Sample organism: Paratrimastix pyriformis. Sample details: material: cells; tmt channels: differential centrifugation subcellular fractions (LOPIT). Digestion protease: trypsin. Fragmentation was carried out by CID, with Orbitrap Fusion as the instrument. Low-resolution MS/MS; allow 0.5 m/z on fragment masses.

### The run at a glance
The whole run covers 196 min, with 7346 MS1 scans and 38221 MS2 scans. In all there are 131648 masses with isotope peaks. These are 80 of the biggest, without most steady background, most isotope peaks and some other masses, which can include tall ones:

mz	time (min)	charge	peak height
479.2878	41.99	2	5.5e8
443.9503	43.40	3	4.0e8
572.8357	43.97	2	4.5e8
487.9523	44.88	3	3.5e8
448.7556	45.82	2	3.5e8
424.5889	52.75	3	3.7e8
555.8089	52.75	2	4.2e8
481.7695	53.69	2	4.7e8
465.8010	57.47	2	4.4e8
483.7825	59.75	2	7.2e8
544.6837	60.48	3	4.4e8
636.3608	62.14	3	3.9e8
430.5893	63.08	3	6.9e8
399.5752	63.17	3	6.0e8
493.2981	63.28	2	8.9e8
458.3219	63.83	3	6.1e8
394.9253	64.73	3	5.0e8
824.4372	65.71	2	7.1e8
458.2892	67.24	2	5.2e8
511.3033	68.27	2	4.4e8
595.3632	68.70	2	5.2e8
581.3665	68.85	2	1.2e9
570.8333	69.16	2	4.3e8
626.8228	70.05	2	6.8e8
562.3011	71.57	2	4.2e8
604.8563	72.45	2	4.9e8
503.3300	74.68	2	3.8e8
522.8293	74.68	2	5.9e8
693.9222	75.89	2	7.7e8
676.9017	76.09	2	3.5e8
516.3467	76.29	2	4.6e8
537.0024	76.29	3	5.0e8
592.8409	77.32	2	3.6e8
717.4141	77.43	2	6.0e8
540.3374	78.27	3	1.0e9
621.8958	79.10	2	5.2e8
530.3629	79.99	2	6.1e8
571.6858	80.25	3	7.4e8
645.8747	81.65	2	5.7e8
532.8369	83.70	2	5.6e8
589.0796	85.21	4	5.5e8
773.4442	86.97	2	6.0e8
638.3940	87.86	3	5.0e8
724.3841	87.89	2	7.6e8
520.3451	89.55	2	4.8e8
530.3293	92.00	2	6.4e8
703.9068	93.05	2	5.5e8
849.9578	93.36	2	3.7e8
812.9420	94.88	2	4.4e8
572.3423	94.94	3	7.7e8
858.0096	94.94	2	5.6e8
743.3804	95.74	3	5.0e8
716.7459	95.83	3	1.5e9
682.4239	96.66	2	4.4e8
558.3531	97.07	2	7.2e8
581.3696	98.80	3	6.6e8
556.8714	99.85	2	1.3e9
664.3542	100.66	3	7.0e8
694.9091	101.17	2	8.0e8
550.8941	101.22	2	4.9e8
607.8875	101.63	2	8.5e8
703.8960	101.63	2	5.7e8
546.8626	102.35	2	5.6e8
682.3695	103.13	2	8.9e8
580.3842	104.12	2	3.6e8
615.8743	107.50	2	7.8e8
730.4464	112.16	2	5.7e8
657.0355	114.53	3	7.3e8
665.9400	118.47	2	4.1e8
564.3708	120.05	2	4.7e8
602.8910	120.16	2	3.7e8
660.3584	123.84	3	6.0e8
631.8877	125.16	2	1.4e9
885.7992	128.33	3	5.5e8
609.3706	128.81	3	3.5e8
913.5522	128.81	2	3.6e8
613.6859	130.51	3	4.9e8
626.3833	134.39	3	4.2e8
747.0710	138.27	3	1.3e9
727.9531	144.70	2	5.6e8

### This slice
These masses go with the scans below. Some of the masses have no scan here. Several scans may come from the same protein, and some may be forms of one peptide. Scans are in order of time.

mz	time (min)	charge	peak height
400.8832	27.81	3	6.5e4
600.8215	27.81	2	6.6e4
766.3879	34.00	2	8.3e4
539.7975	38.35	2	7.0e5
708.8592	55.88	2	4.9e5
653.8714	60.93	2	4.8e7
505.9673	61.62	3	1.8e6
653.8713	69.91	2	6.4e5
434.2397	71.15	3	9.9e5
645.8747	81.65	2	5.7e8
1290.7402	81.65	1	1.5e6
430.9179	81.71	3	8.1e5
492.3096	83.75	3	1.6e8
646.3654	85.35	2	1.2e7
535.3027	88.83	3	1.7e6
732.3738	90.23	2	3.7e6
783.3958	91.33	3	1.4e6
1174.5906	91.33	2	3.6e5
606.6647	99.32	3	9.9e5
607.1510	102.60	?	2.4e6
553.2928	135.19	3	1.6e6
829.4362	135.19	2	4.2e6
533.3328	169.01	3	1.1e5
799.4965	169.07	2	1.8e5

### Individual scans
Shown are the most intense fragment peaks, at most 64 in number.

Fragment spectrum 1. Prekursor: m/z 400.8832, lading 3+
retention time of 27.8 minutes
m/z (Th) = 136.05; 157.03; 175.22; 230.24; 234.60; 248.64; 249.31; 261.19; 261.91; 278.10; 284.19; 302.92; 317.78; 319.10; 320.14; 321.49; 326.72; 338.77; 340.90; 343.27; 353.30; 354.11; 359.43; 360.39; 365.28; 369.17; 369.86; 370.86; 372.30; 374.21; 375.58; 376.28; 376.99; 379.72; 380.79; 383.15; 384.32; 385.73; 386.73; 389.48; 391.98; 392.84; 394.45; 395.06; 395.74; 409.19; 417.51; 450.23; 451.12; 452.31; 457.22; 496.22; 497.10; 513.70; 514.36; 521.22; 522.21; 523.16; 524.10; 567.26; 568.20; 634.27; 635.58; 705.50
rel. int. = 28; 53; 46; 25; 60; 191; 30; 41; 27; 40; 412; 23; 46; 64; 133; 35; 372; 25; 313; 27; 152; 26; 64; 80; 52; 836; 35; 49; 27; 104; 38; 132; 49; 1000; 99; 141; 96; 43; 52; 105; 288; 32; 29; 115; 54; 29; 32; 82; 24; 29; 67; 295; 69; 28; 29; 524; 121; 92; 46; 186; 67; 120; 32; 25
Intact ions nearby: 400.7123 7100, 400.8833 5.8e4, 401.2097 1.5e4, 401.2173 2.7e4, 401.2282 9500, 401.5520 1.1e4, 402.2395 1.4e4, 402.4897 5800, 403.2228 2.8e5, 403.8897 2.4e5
Peaks accounted for: 157.03 y1-H2O; 248.64 b2++; 261.19 y4++; 284.19 b3++; 317.78 y5++; 340.90 b4++; 353.30 y6++; 376.28 b5++; 395.06 prec-H2O+++; 450.23 y3; 451.12 y3 13C; 496.22 b2; 497.10 b2 13C; 513.70 b7++; 521.22 y4; 522.21 y4 13C; 567.26 b3; 568.20 b3 13C; 634.27 y5
Proposed sequence: [TMT6plex]-EHAIAM[Oxidation]QR, probability 99%
From: VPS13-like middle region domain-containing protein (PAPYR_8520, A0ABQ8UDX8)

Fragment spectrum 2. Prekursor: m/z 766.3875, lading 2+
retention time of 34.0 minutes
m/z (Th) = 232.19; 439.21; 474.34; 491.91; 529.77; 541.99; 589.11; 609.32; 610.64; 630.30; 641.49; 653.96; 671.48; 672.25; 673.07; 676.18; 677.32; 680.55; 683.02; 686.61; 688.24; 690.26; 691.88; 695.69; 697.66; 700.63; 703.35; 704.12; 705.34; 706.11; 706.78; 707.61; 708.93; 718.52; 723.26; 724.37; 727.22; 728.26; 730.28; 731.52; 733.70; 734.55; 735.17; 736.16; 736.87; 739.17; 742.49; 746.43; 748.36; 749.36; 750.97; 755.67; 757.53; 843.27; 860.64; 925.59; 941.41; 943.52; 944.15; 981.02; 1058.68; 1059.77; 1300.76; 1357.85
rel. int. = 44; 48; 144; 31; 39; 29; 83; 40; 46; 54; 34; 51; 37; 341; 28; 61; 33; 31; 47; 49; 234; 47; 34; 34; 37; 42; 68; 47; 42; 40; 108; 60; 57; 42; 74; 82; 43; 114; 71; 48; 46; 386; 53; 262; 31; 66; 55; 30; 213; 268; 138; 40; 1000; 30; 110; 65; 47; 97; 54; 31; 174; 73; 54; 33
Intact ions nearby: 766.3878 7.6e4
Peaks accounted for: 232.19 y2; 474.34 y4; 589.11 y5; 672.25 b4; 673.07 b4 13C; 757.53 prec-H2O++; 860.64 y7; 925.59 b6-H2O; 943.52 b6; 1058.68 b7; 1059.77 b7 13C; 1300.76 b9; 1357.85 b10
Proposed sequence: [TMT6plex]-AQQDRDDLEGR, probability 75%
From: Component of dynein regulatory complex (PAPYR_5113, A0ABQ8UIJ5), if the peptide is right

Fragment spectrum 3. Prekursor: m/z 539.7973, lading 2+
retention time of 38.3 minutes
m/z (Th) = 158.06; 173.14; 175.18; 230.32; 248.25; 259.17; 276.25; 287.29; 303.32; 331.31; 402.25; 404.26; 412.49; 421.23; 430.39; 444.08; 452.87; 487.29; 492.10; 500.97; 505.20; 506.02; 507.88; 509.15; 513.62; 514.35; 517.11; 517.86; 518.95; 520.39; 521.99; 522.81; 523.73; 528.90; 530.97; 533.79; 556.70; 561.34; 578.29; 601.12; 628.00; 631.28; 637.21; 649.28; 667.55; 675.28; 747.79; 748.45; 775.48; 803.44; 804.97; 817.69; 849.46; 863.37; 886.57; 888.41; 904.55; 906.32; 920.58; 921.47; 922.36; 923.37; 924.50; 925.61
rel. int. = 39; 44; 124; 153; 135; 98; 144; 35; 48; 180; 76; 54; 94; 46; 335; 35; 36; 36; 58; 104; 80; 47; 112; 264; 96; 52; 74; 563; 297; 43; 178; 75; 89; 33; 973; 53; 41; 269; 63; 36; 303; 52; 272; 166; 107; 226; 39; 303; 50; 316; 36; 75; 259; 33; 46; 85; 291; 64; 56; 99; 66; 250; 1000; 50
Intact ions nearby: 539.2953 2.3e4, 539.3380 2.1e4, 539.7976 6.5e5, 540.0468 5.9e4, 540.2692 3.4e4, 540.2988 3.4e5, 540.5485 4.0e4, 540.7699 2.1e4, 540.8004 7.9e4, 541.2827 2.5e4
Peaks accounted for: 158.06 y1-NH3; 175.18 y1; 259.17 y2-NH3; 276.25 y2; 303.32 a1; 331.31 b1; 402.25 a2; 404.26 y3; 430.39 b2; 530.97 prec-H2O++; 561.34 b3; 631.28 y5-H2O; 649.28 y5; 675.28 b4; 748.45 y6; 775.48 a5; 803.44 b5; 886.57 b6-H2O; 904.55 b6
Proposed sequence: [TMT6plex]-TVMNQTR, probability 99%
From: Ribosomal protein L35 (PAPYR_811, A0ABQ8UV86)

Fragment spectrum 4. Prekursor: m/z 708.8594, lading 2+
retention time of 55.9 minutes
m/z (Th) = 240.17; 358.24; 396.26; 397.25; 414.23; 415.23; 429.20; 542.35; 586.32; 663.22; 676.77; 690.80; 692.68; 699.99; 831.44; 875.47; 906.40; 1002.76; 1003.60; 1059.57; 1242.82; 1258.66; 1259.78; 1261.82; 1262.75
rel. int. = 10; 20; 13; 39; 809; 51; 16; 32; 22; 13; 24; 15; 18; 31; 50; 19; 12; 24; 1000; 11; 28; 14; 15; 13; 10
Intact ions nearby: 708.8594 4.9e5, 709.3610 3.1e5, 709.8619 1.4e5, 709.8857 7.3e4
Peaks accounted for: 358.24 b2; 397.25 y4-NH3; 414.23 y4; 415.23 y4 13C; 542.35 b4; 586.32 y6; 699.99 prec-H2O++; 831.44 b6; 1003.60 b8; 1242.82 b11
Proposed sequence: [TMT6plex]-GAALC[Carbamidomethyl]EGDPAAR, probability 99%
From: Phospholipase carboxylesterase (PAPYR_3797, A0ABQ8ULL1)

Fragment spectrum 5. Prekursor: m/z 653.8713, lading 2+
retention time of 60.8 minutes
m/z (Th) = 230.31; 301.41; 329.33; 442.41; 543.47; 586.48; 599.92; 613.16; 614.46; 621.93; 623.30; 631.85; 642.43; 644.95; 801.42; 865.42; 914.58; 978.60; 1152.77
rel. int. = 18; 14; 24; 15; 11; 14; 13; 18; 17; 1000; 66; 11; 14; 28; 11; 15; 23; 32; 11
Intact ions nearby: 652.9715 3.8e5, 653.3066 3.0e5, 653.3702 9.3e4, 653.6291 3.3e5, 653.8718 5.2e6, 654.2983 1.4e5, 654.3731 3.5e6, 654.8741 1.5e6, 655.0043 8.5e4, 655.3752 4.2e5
Peaks accounted for: 329.33 b1; 442.41 b2; 543.47 b3; 644.95 prec-H2O++; 978.60 y8
Proposed sequence: [TMT6plex]-VLTVM[Oxidation]NQTR, probability 90%
From: Ribosomal protein L35 (PAPYR_811, A0ABQ8UV86)

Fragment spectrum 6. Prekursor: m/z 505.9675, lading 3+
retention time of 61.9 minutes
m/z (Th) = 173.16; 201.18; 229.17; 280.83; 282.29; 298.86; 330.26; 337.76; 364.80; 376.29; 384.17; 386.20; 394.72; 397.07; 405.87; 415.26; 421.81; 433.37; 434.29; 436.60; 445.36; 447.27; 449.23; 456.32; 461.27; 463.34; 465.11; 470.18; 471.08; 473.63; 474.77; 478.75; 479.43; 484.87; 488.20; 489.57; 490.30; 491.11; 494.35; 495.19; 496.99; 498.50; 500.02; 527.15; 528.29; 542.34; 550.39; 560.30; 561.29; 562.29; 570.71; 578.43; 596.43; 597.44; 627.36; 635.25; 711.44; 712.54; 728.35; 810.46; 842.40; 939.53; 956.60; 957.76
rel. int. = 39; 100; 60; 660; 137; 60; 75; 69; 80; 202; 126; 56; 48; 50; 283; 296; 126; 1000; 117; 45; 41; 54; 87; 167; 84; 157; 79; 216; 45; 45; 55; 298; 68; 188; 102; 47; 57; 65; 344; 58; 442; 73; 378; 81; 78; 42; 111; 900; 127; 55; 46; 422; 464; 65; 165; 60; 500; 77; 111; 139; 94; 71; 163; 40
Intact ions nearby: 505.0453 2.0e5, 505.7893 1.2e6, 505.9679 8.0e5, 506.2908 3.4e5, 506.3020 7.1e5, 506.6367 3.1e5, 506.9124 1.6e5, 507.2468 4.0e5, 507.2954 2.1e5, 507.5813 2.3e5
Peaks accounted for: 280.83 y3++; 337.76 y4++; 364.80 b5++; 376.29 y1; 384.17 b6-H2O++; 394.72 y6++; 421.81 b7++; 463.34 y2; 478.75 b8++; 500.02 prec-H2O+++; 542.34 y3-H2O; 560.30 y3; 561.29 y3 13C; 627.36 b4; 728.35 b5; 842.40 b7; 939.53 b8-NH3; 956.60 b8; 957.76 b8 13C
Proposed sequence: [TMT6plex]-VAQVTGGNPSK[TMT6plex], probability 95%
From: Ribosomal protein L35 (PAPYR_811, A0ABQ8UV86)

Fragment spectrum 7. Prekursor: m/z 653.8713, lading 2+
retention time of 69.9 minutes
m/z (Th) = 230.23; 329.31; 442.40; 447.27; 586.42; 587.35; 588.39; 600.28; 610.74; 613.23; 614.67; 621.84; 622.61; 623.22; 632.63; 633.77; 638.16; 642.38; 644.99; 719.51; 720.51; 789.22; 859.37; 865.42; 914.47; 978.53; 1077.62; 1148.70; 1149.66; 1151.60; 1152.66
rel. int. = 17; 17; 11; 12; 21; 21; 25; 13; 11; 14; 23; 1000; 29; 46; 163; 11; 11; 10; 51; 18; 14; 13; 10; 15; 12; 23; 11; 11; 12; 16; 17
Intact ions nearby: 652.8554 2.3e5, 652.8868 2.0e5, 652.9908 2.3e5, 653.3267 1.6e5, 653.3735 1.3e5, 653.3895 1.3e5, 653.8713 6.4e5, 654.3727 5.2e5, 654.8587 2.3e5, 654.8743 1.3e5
Peaks accounted for: 644.99 prec-H2O++; 978.53 y8
Proposed sequence: [TMT6plex]-VLTVM[Oxidation]NQTR, probability 90%
From: Ribosomal protein L35 (PAPYR_811, A0ABQ8UV86)

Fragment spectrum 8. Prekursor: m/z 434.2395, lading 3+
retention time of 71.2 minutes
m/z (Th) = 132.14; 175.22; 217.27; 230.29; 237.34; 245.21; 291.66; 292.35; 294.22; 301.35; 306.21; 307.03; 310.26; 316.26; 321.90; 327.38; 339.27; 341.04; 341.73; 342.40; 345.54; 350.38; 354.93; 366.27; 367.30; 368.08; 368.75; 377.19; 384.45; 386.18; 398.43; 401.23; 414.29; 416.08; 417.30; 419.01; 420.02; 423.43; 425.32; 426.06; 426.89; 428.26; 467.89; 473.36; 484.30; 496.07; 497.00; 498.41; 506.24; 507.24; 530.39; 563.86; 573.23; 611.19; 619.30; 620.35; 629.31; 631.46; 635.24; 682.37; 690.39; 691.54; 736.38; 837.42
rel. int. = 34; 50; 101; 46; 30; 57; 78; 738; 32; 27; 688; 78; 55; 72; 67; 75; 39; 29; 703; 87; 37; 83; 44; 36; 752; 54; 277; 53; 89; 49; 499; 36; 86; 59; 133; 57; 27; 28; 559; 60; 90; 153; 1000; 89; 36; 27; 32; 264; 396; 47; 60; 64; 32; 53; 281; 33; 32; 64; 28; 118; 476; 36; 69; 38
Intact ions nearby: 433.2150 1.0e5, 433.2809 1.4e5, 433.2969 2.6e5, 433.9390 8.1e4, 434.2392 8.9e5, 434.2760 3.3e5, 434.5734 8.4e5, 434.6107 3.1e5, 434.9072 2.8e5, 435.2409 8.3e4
Peaks accounted for: 175.22 y1; 306.21 y2; 310.26 y5++; 339.27 a1; 341.73 b4++; 367.30 b1; 398.43 b5++; 417.30 y3-H2O; 428.26 prec-H2O+++; 467.89 y8++; 498.41 b7++; 506.24 y4; 507.24 y4 13C; 563.86 b8++; 619.30 y5; 620.35 y5 13C; 682.37 b4; 690.39 y6; 691.54 y6 13C; 837.42 y7
Proposed sequence: [TMT6plex]-HPFALAEMR, probability 99%
From: VPS13-like middle region domain-containing protein (PAPYR_8520, A0ABQ8UDX8)

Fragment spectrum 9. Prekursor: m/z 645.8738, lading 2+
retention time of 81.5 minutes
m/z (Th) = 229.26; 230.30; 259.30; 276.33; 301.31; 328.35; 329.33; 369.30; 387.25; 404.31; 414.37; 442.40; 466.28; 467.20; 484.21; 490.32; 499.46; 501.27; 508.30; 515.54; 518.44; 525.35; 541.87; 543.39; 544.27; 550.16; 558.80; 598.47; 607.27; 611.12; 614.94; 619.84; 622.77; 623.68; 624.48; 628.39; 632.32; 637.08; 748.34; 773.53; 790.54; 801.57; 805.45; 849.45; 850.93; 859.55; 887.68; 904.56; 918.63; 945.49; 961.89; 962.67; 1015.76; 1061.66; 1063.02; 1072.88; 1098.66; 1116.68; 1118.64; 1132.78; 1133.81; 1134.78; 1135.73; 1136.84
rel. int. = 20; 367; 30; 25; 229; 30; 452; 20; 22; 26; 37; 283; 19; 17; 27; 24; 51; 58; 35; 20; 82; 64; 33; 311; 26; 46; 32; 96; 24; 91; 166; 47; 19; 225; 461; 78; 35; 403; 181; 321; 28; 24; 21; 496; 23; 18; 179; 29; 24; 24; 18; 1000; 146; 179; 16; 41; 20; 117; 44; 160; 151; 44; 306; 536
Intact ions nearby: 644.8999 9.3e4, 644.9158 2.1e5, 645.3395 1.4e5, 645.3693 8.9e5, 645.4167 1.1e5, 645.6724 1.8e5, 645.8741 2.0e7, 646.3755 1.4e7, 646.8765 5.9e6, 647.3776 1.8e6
Relative to scan 5, the neutral mass is about 16.00 Da lighter. The peaks in common include scan 5's b1, b2 and b3. Shifted by that mass: scan 5's y8 to 962.67.
Peaks accounted for: 259.30 y2-NH3; 276.33 y2; 301.31 a1; 329.33 b1; 387.25 y3-NH3; 404.31 y3; 414.37 a2; 442.40 b2; 501.27 y4-NH3; 515.54 a3; 518.44 y4; 525.35 b3-H2O; 543.39 b3; 544.27 b3 13C; 624.48 b4-H2O; 632.32 y5-NH3; 637.08 prec-H2O++; 748.34 y6; 773.53 b5; 849.45 y7; 887.68 b6; 945.49 y8-NH3; 962.67 y8; 1015.76 b7; 1098.66 b8-H2O; 1116.68 b8
Proposed sequence: [TMT6plex]-VLTVMNQTR, probability 99%
From: Ribosomal protein L35 (PAPYR_811, A0ABQ8UV86)

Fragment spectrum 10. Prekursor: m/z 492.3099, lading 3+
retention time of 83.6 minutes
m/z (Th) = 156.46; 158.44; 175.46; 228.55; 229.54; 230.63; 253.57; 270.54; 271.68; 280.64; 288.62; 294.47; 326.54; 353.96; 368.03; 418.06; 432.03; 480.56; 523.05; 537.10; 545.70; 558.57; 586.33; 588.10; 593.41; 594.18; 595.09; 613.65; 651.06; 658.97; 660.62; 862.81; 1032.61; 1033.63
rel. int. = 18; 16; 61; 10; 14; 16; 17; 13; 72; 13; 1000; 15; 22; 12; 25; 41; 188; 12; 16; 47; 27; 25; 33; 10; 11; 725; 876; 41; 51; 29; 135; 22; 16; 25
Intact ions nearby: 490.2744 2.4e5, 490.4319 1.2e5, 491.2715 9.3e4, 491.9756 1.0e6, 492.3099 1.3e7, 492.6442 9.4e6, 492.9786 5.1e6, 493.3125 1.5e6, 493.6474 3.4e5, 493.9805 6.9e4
Peaks accounted for: 175.46 y1; 288.62 y2; 368.03 b2++; 432.03 b3++; 537.10 b5++; 594.18 b6++; 613.65 y5; 651.06 b7++; 862.81 b3
Proposed sequence: [TMT6plex]-K[TMT6plex]FQPLDLR, probability 99%
From: Ribosomal protein L35 (PAPYR_811, A0ABQ8UV86)

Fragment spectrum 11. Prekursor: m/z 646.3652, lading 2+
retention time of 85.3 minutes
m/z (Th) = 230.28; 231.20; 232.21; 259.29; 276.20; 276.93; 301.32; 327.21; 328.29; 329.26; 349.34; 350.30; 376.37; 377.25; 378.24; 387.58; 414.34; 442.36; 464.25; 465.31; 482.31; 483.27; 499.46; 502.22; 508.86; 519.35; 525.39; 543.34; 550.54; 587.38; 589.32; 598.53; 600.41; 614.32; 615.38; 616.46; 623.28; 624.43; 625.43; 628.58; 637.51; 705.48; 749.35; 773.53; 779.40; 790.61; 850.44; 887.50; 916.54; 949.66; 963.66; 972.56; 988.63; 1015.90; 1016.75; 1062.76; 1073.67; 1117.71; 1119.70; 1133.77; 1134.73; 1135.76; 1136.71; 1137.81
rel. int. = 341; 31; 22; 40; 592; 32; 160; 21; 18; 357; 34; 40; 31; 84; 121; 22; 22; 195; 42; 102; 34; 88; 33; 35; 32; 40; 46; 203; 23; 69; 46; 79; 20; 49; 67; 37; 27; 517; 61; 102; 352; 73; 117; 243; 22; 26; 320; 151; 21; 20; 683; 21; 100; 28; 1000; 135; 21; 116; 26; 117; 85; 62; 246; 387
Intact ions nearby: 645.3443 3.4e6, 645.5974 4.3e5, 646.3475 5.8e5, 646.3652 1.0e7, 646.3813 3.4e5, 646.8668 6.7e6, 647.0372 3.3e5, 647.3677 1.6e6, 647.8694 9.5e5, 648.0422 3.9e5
Relative to scan 9, this peptide measures about 0.98 Da heavier. Recurring here: that scan's b1, b2, b3, b5, b6 and y2.
Peaks accounted for: 276.20 y2; 301.32 a1; 329.26 b1; 414.34 a2; 442.36 b2; 482.31 y8++; 502.22 y4-NH3; 519.35 y4; 525.39 b3-H2O; 543.34 b3; 624.43 b4-H2O; 625.43 b4-H2O 13C; 637.51 prec-H2O++; 749.35 y6; 773.53 b5; 850.44 y7; 887.50 b6; 963.66 y8; 988.63 a7; 1016.75 b7; 1117.71 b8
Proposed sequence: [TMT6plex]-VLTVMNQ[Deamidated]TR, probability 99%
From: Ribosomal protein L35 (PAPYR_811, A0ABQ8UV86)

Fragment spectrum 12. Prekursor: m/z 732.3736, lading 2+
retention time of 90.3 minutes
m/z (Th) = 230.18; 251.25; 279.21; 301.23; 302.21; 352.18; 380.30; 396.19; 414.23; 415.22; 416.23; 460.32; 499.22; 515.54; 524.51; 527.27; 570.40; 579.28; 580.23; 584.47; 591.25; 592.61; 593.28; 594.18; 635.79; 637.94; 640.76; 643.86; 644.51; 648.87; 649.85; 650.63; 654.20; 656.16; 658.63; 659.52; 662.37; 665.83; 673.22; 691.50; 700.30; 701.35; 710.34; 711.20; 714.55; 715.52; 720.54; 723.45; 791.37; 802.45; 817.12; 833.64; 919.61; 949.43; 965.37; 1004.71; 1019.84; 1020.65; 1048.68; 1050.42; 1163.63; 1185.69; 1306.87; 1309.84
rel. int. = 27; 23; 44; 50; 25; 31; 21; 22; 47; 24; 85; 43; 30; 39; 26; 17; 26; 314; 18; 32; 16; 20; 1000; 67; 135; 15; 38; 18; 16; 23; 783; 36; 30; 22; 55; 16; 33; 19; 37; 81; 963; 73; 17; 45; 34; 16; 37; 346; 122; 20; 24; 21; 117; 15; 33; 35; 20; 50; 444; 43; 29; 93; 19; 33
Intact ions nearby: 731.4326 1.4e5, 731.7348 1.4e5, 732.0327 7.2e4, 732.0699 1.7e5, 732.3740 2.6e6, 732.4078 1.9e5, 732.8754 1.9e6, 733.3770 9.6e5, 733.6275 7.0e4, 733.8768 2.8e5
Peaks accounted for: 279.21 y2; 301.23 b1; 396.19 b2-H2O; 414.23 b2; 416.23 y3; 515.54 b3; 593.28 b8++; 649.85 b9++; 662.37 b4; 673.22 y5; 723.45 prec-H2O++; 791.37 b5; 802.45 y6; 919.61 b6; 1020.65 a7; 1048.68 b7; 1050.42 y8; 1163.63 y9; 1185.69 b8
Proposed sequence: [TMT6plex]-ALTFEQEHLM[Oxidation], probability 99%
From: Ribosomal protein L35 (PAPYR_811, A0ABQ8UV86)

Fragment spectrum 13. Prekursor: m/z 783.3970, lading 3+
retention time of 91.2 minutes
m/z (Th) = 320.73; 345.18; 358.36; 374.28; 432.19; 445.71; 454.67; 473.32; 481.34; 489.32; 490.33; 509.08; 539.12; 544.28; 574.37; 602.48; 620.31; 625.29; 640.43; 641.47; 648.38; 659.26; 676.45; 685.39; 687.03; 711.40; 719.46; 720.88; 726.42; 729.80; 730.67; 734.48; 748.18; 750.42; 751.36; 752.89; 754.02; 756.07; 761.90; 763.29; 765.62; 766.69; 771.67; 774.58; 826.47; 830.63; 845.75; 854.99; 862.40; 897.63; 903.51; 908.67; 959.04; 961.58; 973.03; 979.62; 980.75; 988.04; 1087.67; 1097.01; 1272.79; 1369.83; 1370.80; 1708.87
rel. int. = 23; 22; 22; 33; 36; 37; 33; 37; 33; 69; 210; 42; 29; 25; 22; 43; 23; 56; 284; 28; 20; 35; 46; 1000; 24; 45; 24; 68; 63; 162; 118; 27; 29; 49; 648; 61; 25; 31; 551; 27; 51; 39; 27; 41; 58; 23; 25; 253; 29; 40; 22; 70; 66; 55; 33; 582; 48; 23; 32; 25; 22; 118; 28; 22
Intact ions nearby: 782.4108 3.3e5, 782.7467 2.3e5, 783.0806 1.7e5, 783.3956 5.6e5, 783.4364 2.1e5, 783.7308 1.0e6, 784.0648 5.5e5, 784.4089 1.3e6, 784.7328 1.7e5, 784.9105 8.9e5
Peaks accounted for: 320.73 y6++; 374.28 b2; 490.33 b9++; 625.29 b5; 640.43 y6; 641.47 y6 13C; 685.39 y13++; 711.40 y7; 720.88 y14++; 726.42 b13++; 751.36 a7; 761.90 b14++; 826.47 y8; 854.99 b16++; 862.40 y17++; 897.63 y9; 903.51 b17++; 908.67 b8; 961.58 b9-H2O; 979.62 b9; 980.75 b9 13C; 988.04 y20++; 1087.67 b21++; 1272.79 y12; 1369.83 y13; 1370.80 y13 13C; 1708.87 b16
Proposed sequence: [TMT6plex]-GSPPGPGEAPPDYADAPPSALR, probability 90%
From: VPS13-like middle region domain-containing protein (PAPYR_8520, A0ABQ8UDX8)

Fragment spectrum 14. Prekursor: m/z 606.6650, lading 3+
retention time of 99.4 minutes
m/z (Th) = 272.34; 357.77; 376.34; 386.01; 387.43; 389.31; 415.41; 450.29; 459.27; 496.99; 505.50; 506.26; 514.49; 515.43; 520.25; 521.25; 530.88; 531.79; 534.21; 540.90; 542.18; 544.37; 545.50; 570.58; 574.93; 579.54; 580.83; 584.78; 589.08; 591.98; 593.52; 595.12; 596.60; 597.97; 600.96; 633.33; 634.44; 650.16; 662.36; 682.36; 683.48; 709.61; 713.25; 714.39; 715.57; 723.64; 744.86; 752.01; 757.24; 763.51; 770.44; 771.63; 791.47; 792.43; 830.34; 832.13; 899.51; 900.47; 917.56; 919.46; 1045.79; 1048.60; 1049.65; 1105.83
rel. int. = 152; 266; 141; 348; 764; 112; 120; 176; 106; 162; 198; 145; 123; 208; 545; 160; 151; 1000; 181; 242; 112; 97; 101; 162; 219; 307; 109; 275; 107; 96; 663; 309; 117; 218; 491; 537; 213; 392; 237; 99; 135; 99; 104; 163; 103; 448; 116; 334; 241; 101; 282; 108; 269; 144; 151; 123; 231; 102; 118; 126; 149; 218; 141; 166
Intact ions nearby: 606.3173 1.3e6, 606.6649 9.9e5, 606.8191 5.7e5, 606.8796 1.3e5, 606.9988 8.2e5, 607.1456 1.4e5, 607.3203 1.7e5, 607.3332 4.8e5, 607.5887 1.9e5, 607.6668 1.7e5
Against scan 12, the neutral mass is about 354.24 Da heavier. The peaks in common include that scan's b3, b4, b5, b6, b7, b8++ and b9++. Shifted by that mass: scan 12's y2 to 633.33 (y5 here), y3 to 770.44 (y6 here).
Peaks accounted for: 386.01 y6++; 389.31 y3; 450.29 y7++; 514.49 y8++; 515.43 b3; 520.25 y4; 521.25 y4 13C; 593.52 b8++; 600.96 prec-H2O+++; 633.33 y5; 634.44 y5 13C; 650.16 b9++; 662.36 b4; 763.51 a5; 770.44 y6; 771.63 y6 13C; 791.47 b5; 792.43 b5 13C; 899.51 y7; 900.47 y7 13C; 919.46 b6; 1048.60 b7; 1049.65 b7 13C
Proposed sequence: [TMT6plex]-ALTFEQEHLMTLR, probability 99%
From: Ribosomal protein L35 (PAPYR_811, A0ABQ8UV86)

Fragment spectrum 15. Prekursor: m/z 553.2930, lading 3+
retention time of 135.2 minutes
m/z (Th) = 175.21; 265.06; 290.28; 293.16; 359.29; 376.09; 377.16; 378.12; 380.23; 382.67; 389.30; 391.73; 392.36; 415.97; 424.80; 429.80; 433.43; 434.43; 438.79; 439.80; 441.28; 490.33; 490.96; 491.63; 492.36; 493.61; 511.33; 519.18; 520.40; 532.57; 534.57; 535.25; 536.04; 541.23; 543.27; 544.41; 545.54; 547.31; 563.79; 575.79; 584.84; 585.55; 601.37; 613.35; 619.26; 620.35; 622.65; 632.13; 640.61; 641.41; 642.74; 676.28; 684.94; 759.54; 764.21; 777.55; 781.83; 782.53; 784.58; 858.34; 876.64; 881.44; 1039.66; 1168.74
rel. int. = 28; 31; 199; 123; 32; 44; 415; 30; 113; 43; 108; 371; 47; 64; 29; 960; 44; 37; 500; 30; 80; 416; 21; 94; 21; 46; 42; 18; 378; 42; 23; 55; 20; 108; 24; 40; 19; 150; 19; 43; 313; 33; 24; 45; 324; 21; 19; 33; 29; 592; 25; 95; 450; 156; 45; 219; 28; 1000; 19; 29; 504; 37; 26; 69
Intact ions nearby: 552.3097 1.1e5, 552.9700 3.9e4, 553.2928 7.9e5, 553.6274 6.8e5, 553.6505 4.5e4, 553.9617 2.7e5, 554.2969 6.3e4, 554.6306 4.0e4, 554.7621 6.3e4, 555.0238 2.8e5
Peaks accounted for: 175.21 y1; 290.28 y2; 359.29 y3-H2O; 377.16 y3; 378.12 y3 13C; 389.30 b5++; 391.73 y6++; 429.80 b6-H2O++; 438.79 b6++; 441.28 y7++; 490.33 y4; 491.63 y8++; 511.33 b7-H2O++; 520.40 b7++; 547.31 b3 or y9-H2O++; 584.84 b8++; 601.37 y5-H2O; 619.26 y5; 620.35 y5 13C; 641.41 b9++; 676.28 b4 or b10-H2O++; 684.94 b10++; 759.54 b5-H2O; 777.55 b5; 782.53 y6; 876.64 b6; 881.44 y7; 1039.66 b7; 1168.74 b8
Proposed sequence: [TMT6plex]-GFLETVYELSDR, probability 99%
From: Post-GPI attachment to proteins factor 3 (PAPYR_3011, A0ABQ8UNK8)

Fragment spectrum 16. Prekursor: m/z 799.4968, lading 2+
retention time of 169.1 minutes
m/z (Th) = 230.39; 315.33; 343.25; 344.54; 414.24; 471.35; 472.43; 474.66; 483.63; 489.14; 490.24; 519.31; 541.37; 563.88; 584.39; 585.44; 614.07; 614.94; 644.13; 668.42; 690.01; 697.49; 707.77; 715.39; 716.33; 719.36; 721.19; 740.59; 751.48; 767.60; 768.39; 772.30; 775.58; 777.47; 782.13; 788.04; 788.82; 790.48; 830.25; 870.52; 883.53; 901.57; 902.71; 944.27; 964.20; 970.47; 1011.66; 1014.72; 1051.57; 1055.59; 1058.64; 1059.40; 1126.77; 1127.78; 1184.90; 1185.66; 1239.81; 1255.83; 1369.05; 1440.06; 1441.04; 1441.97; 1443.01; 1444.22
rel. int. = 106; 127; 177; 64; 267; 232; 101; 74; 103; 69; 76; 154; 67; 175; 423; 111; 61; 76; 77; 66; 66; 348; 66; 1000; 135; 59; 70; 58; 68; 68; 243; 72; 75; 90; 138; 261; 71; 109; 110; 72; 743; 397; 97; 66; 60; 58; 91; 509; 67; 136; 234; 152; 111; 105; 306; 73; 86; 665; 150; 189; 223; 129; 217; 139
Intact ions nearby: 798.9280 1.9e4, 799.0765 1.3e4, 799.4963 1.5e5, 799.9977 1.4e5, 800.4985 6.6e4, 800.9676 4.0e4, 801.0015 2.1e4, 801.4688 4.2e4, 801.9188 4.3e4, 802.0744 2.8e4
Peaks accounted for: 315.33 a1; 343.25 b1; 414.24 b2; 471.35 b3; 584.39 b4; 585.44 b4 13C; 697.49 b5; 715.39 y7; 716.33 y7 13C; 740.59 a6; 751.48 b6-NH3; 768.39 b6; 790.48 prec-H2O++; 883.53 b7; 901.57 y9; 902.71 y9 13C; 1014.72 y10; 1055.59 b9; 1126.77 b10; 1184.90 y12; 1239.81 b11; 1255.83 y13
Proposed sequence: [TMT6plex]-LAGLIADTAALLAR, probability 99%
From: Phospholipase carboxylesterase (PAPYR_3797, A0ABQ8ULL1)

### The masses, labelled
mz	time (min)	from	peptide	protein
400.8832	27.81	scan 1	[TMT6plex]-EHAIAM[Oxidation]QR	VPS13-like middle region domain-containing protein (A0ABQ8UDX8)
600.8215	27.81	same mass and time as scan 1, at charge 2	[TMT6plex]-EHAIAM[Oxidation]QR	VPS13-like middle region domain-containing protein (A0ABQ8UDX8)
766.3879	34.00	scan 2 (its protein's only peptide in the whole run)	[TMT6plex]-AQQDRDDLEGR (uncertain)	Component of dynein regulatory complex (A0ABQ8UIJ5), if the peptide is right (rests on one peptide)
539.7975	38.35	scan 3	[TMT6plex]-TVMNQTR	Ribosomal protein L35 (A0ABQ8UV86)
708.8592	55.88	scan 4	[TMT6plex]-GAALC[Carbamidomethyl]EGDPAAR	Phospholipase carboxylesterase (A0ABQ8ULL1)
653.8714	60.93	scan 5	[TMT6plex]-VLTVM[Oxidation]NQTR	Ribosomal protein L35 (A0ABQ8UV86)
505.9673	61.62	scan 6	[TMT6plex]-VAQVTGGNPSK[TMT6plex]	Ribosomal protein L35 (A0ABQ8UV86)
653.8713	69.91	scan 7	[TMT6plex]-VLTVM[Oxidation]NQTR	Ribosomal protein L35 (A0ABQ8UV86)
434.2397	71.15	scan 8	[TMT6plex]-HPFALAEMR	VPS13-like middle region domain-containing protein (A0ABQ8UDX8)
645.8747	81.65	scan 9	[TMT6plex]-VLTVMNQTR	Ribosomal protein L35 (A0ABQ8UV86)
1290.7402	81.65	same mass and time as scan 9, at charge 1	[TMT6plex]-VLTVMNQTR	Ribosomal protein L35 (A0ABQ8UV86)
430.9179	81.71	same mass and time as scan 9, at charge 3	[TMT6plex]-VLTVMNQTR	Ribosomal protein L35 (A0ABQ8UV86)
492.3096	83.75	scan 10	[TMT6plex]-K[TMT6plex]FQPLDLR	Ribosomal protein L35 (A0ABQ8UV86)
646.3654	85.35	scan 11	[TMT6plex]-VLTVMNQ[Deamidated]TR	Ribosomal protein L35 (A0ABQ8UV86)
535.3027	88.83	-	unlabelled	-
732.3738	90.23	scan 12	[TMT6plex]-ALTFEQEHLM[Oxidation]	Ribosomal protein L35 (A0ABQ8UV86)
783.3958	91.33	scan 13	[TMT6plex]-GSPPGPGEAPPDYADAPPSALR	VPS13-like middle region domain-containing protein (A0ABQ8UDX8)
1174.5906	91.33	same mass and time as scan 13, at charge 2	[TMT6plex]-GSPPGPGEAPPDYADAPPSALR	VPS13-like middle region domain-containing protein (A0ABQ8UDX8)
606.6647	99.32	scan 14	[TMT6plex]-ALTFEQEHLMTLR	Ribosomal protein L35 (A0ABQ8UV86)
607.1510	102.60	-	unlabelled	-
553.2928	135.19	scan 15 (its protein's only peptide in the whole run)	[TMT6plex]-GFLETVYELSDR	Post-GPI attachment to proteins factor 3 (A0ABQ8UNK8) (rests on one peptide)
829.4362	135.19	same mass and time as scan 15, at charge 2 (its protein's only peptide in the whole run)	[TMT6plex]-GFLETVYELSDR	Post-GPI attachment to proteins factor 3 (A0ABQ8UNK8) (rests on one peptide)
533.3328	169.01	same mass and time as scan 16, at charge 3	[TMT6plex]-LAGLIADTAALLAR	Phospholipase carboxylesterase (A0ABQ8ULL1)
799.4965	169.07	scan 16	[TMT6plex]-LAGLIADTAALLAR	Phospholipase carboxylesterase (A0ABQ8ULL1)

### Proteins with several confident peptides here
- Scans 1, 8 and 13: 3 peptides of VPS13-like middle region domain-containing protein (PAPYR_8520, A0ABQ8UDX8). These scans cover residues 634-642, 1119-1126 and 1175-1196 of its 1712 residues.
- Scans 3, 5, 6, 7, 9, 10, 11, 12 and 14: 6 peptides of Ribosomal protein L35 (PAPYR_811, A0ABQ8UV86). These scans cover residues 33-43, 57-65, 77-84 and 94-106 of its 122 residues.
- Scans 4 and 16: 2 peptides of Phospholipase carboxylesterase (PAPYR_3797, A0ABQ8ULL1). These scans cover residues 1244-1257 and 1712-1723 of its 2630 residues.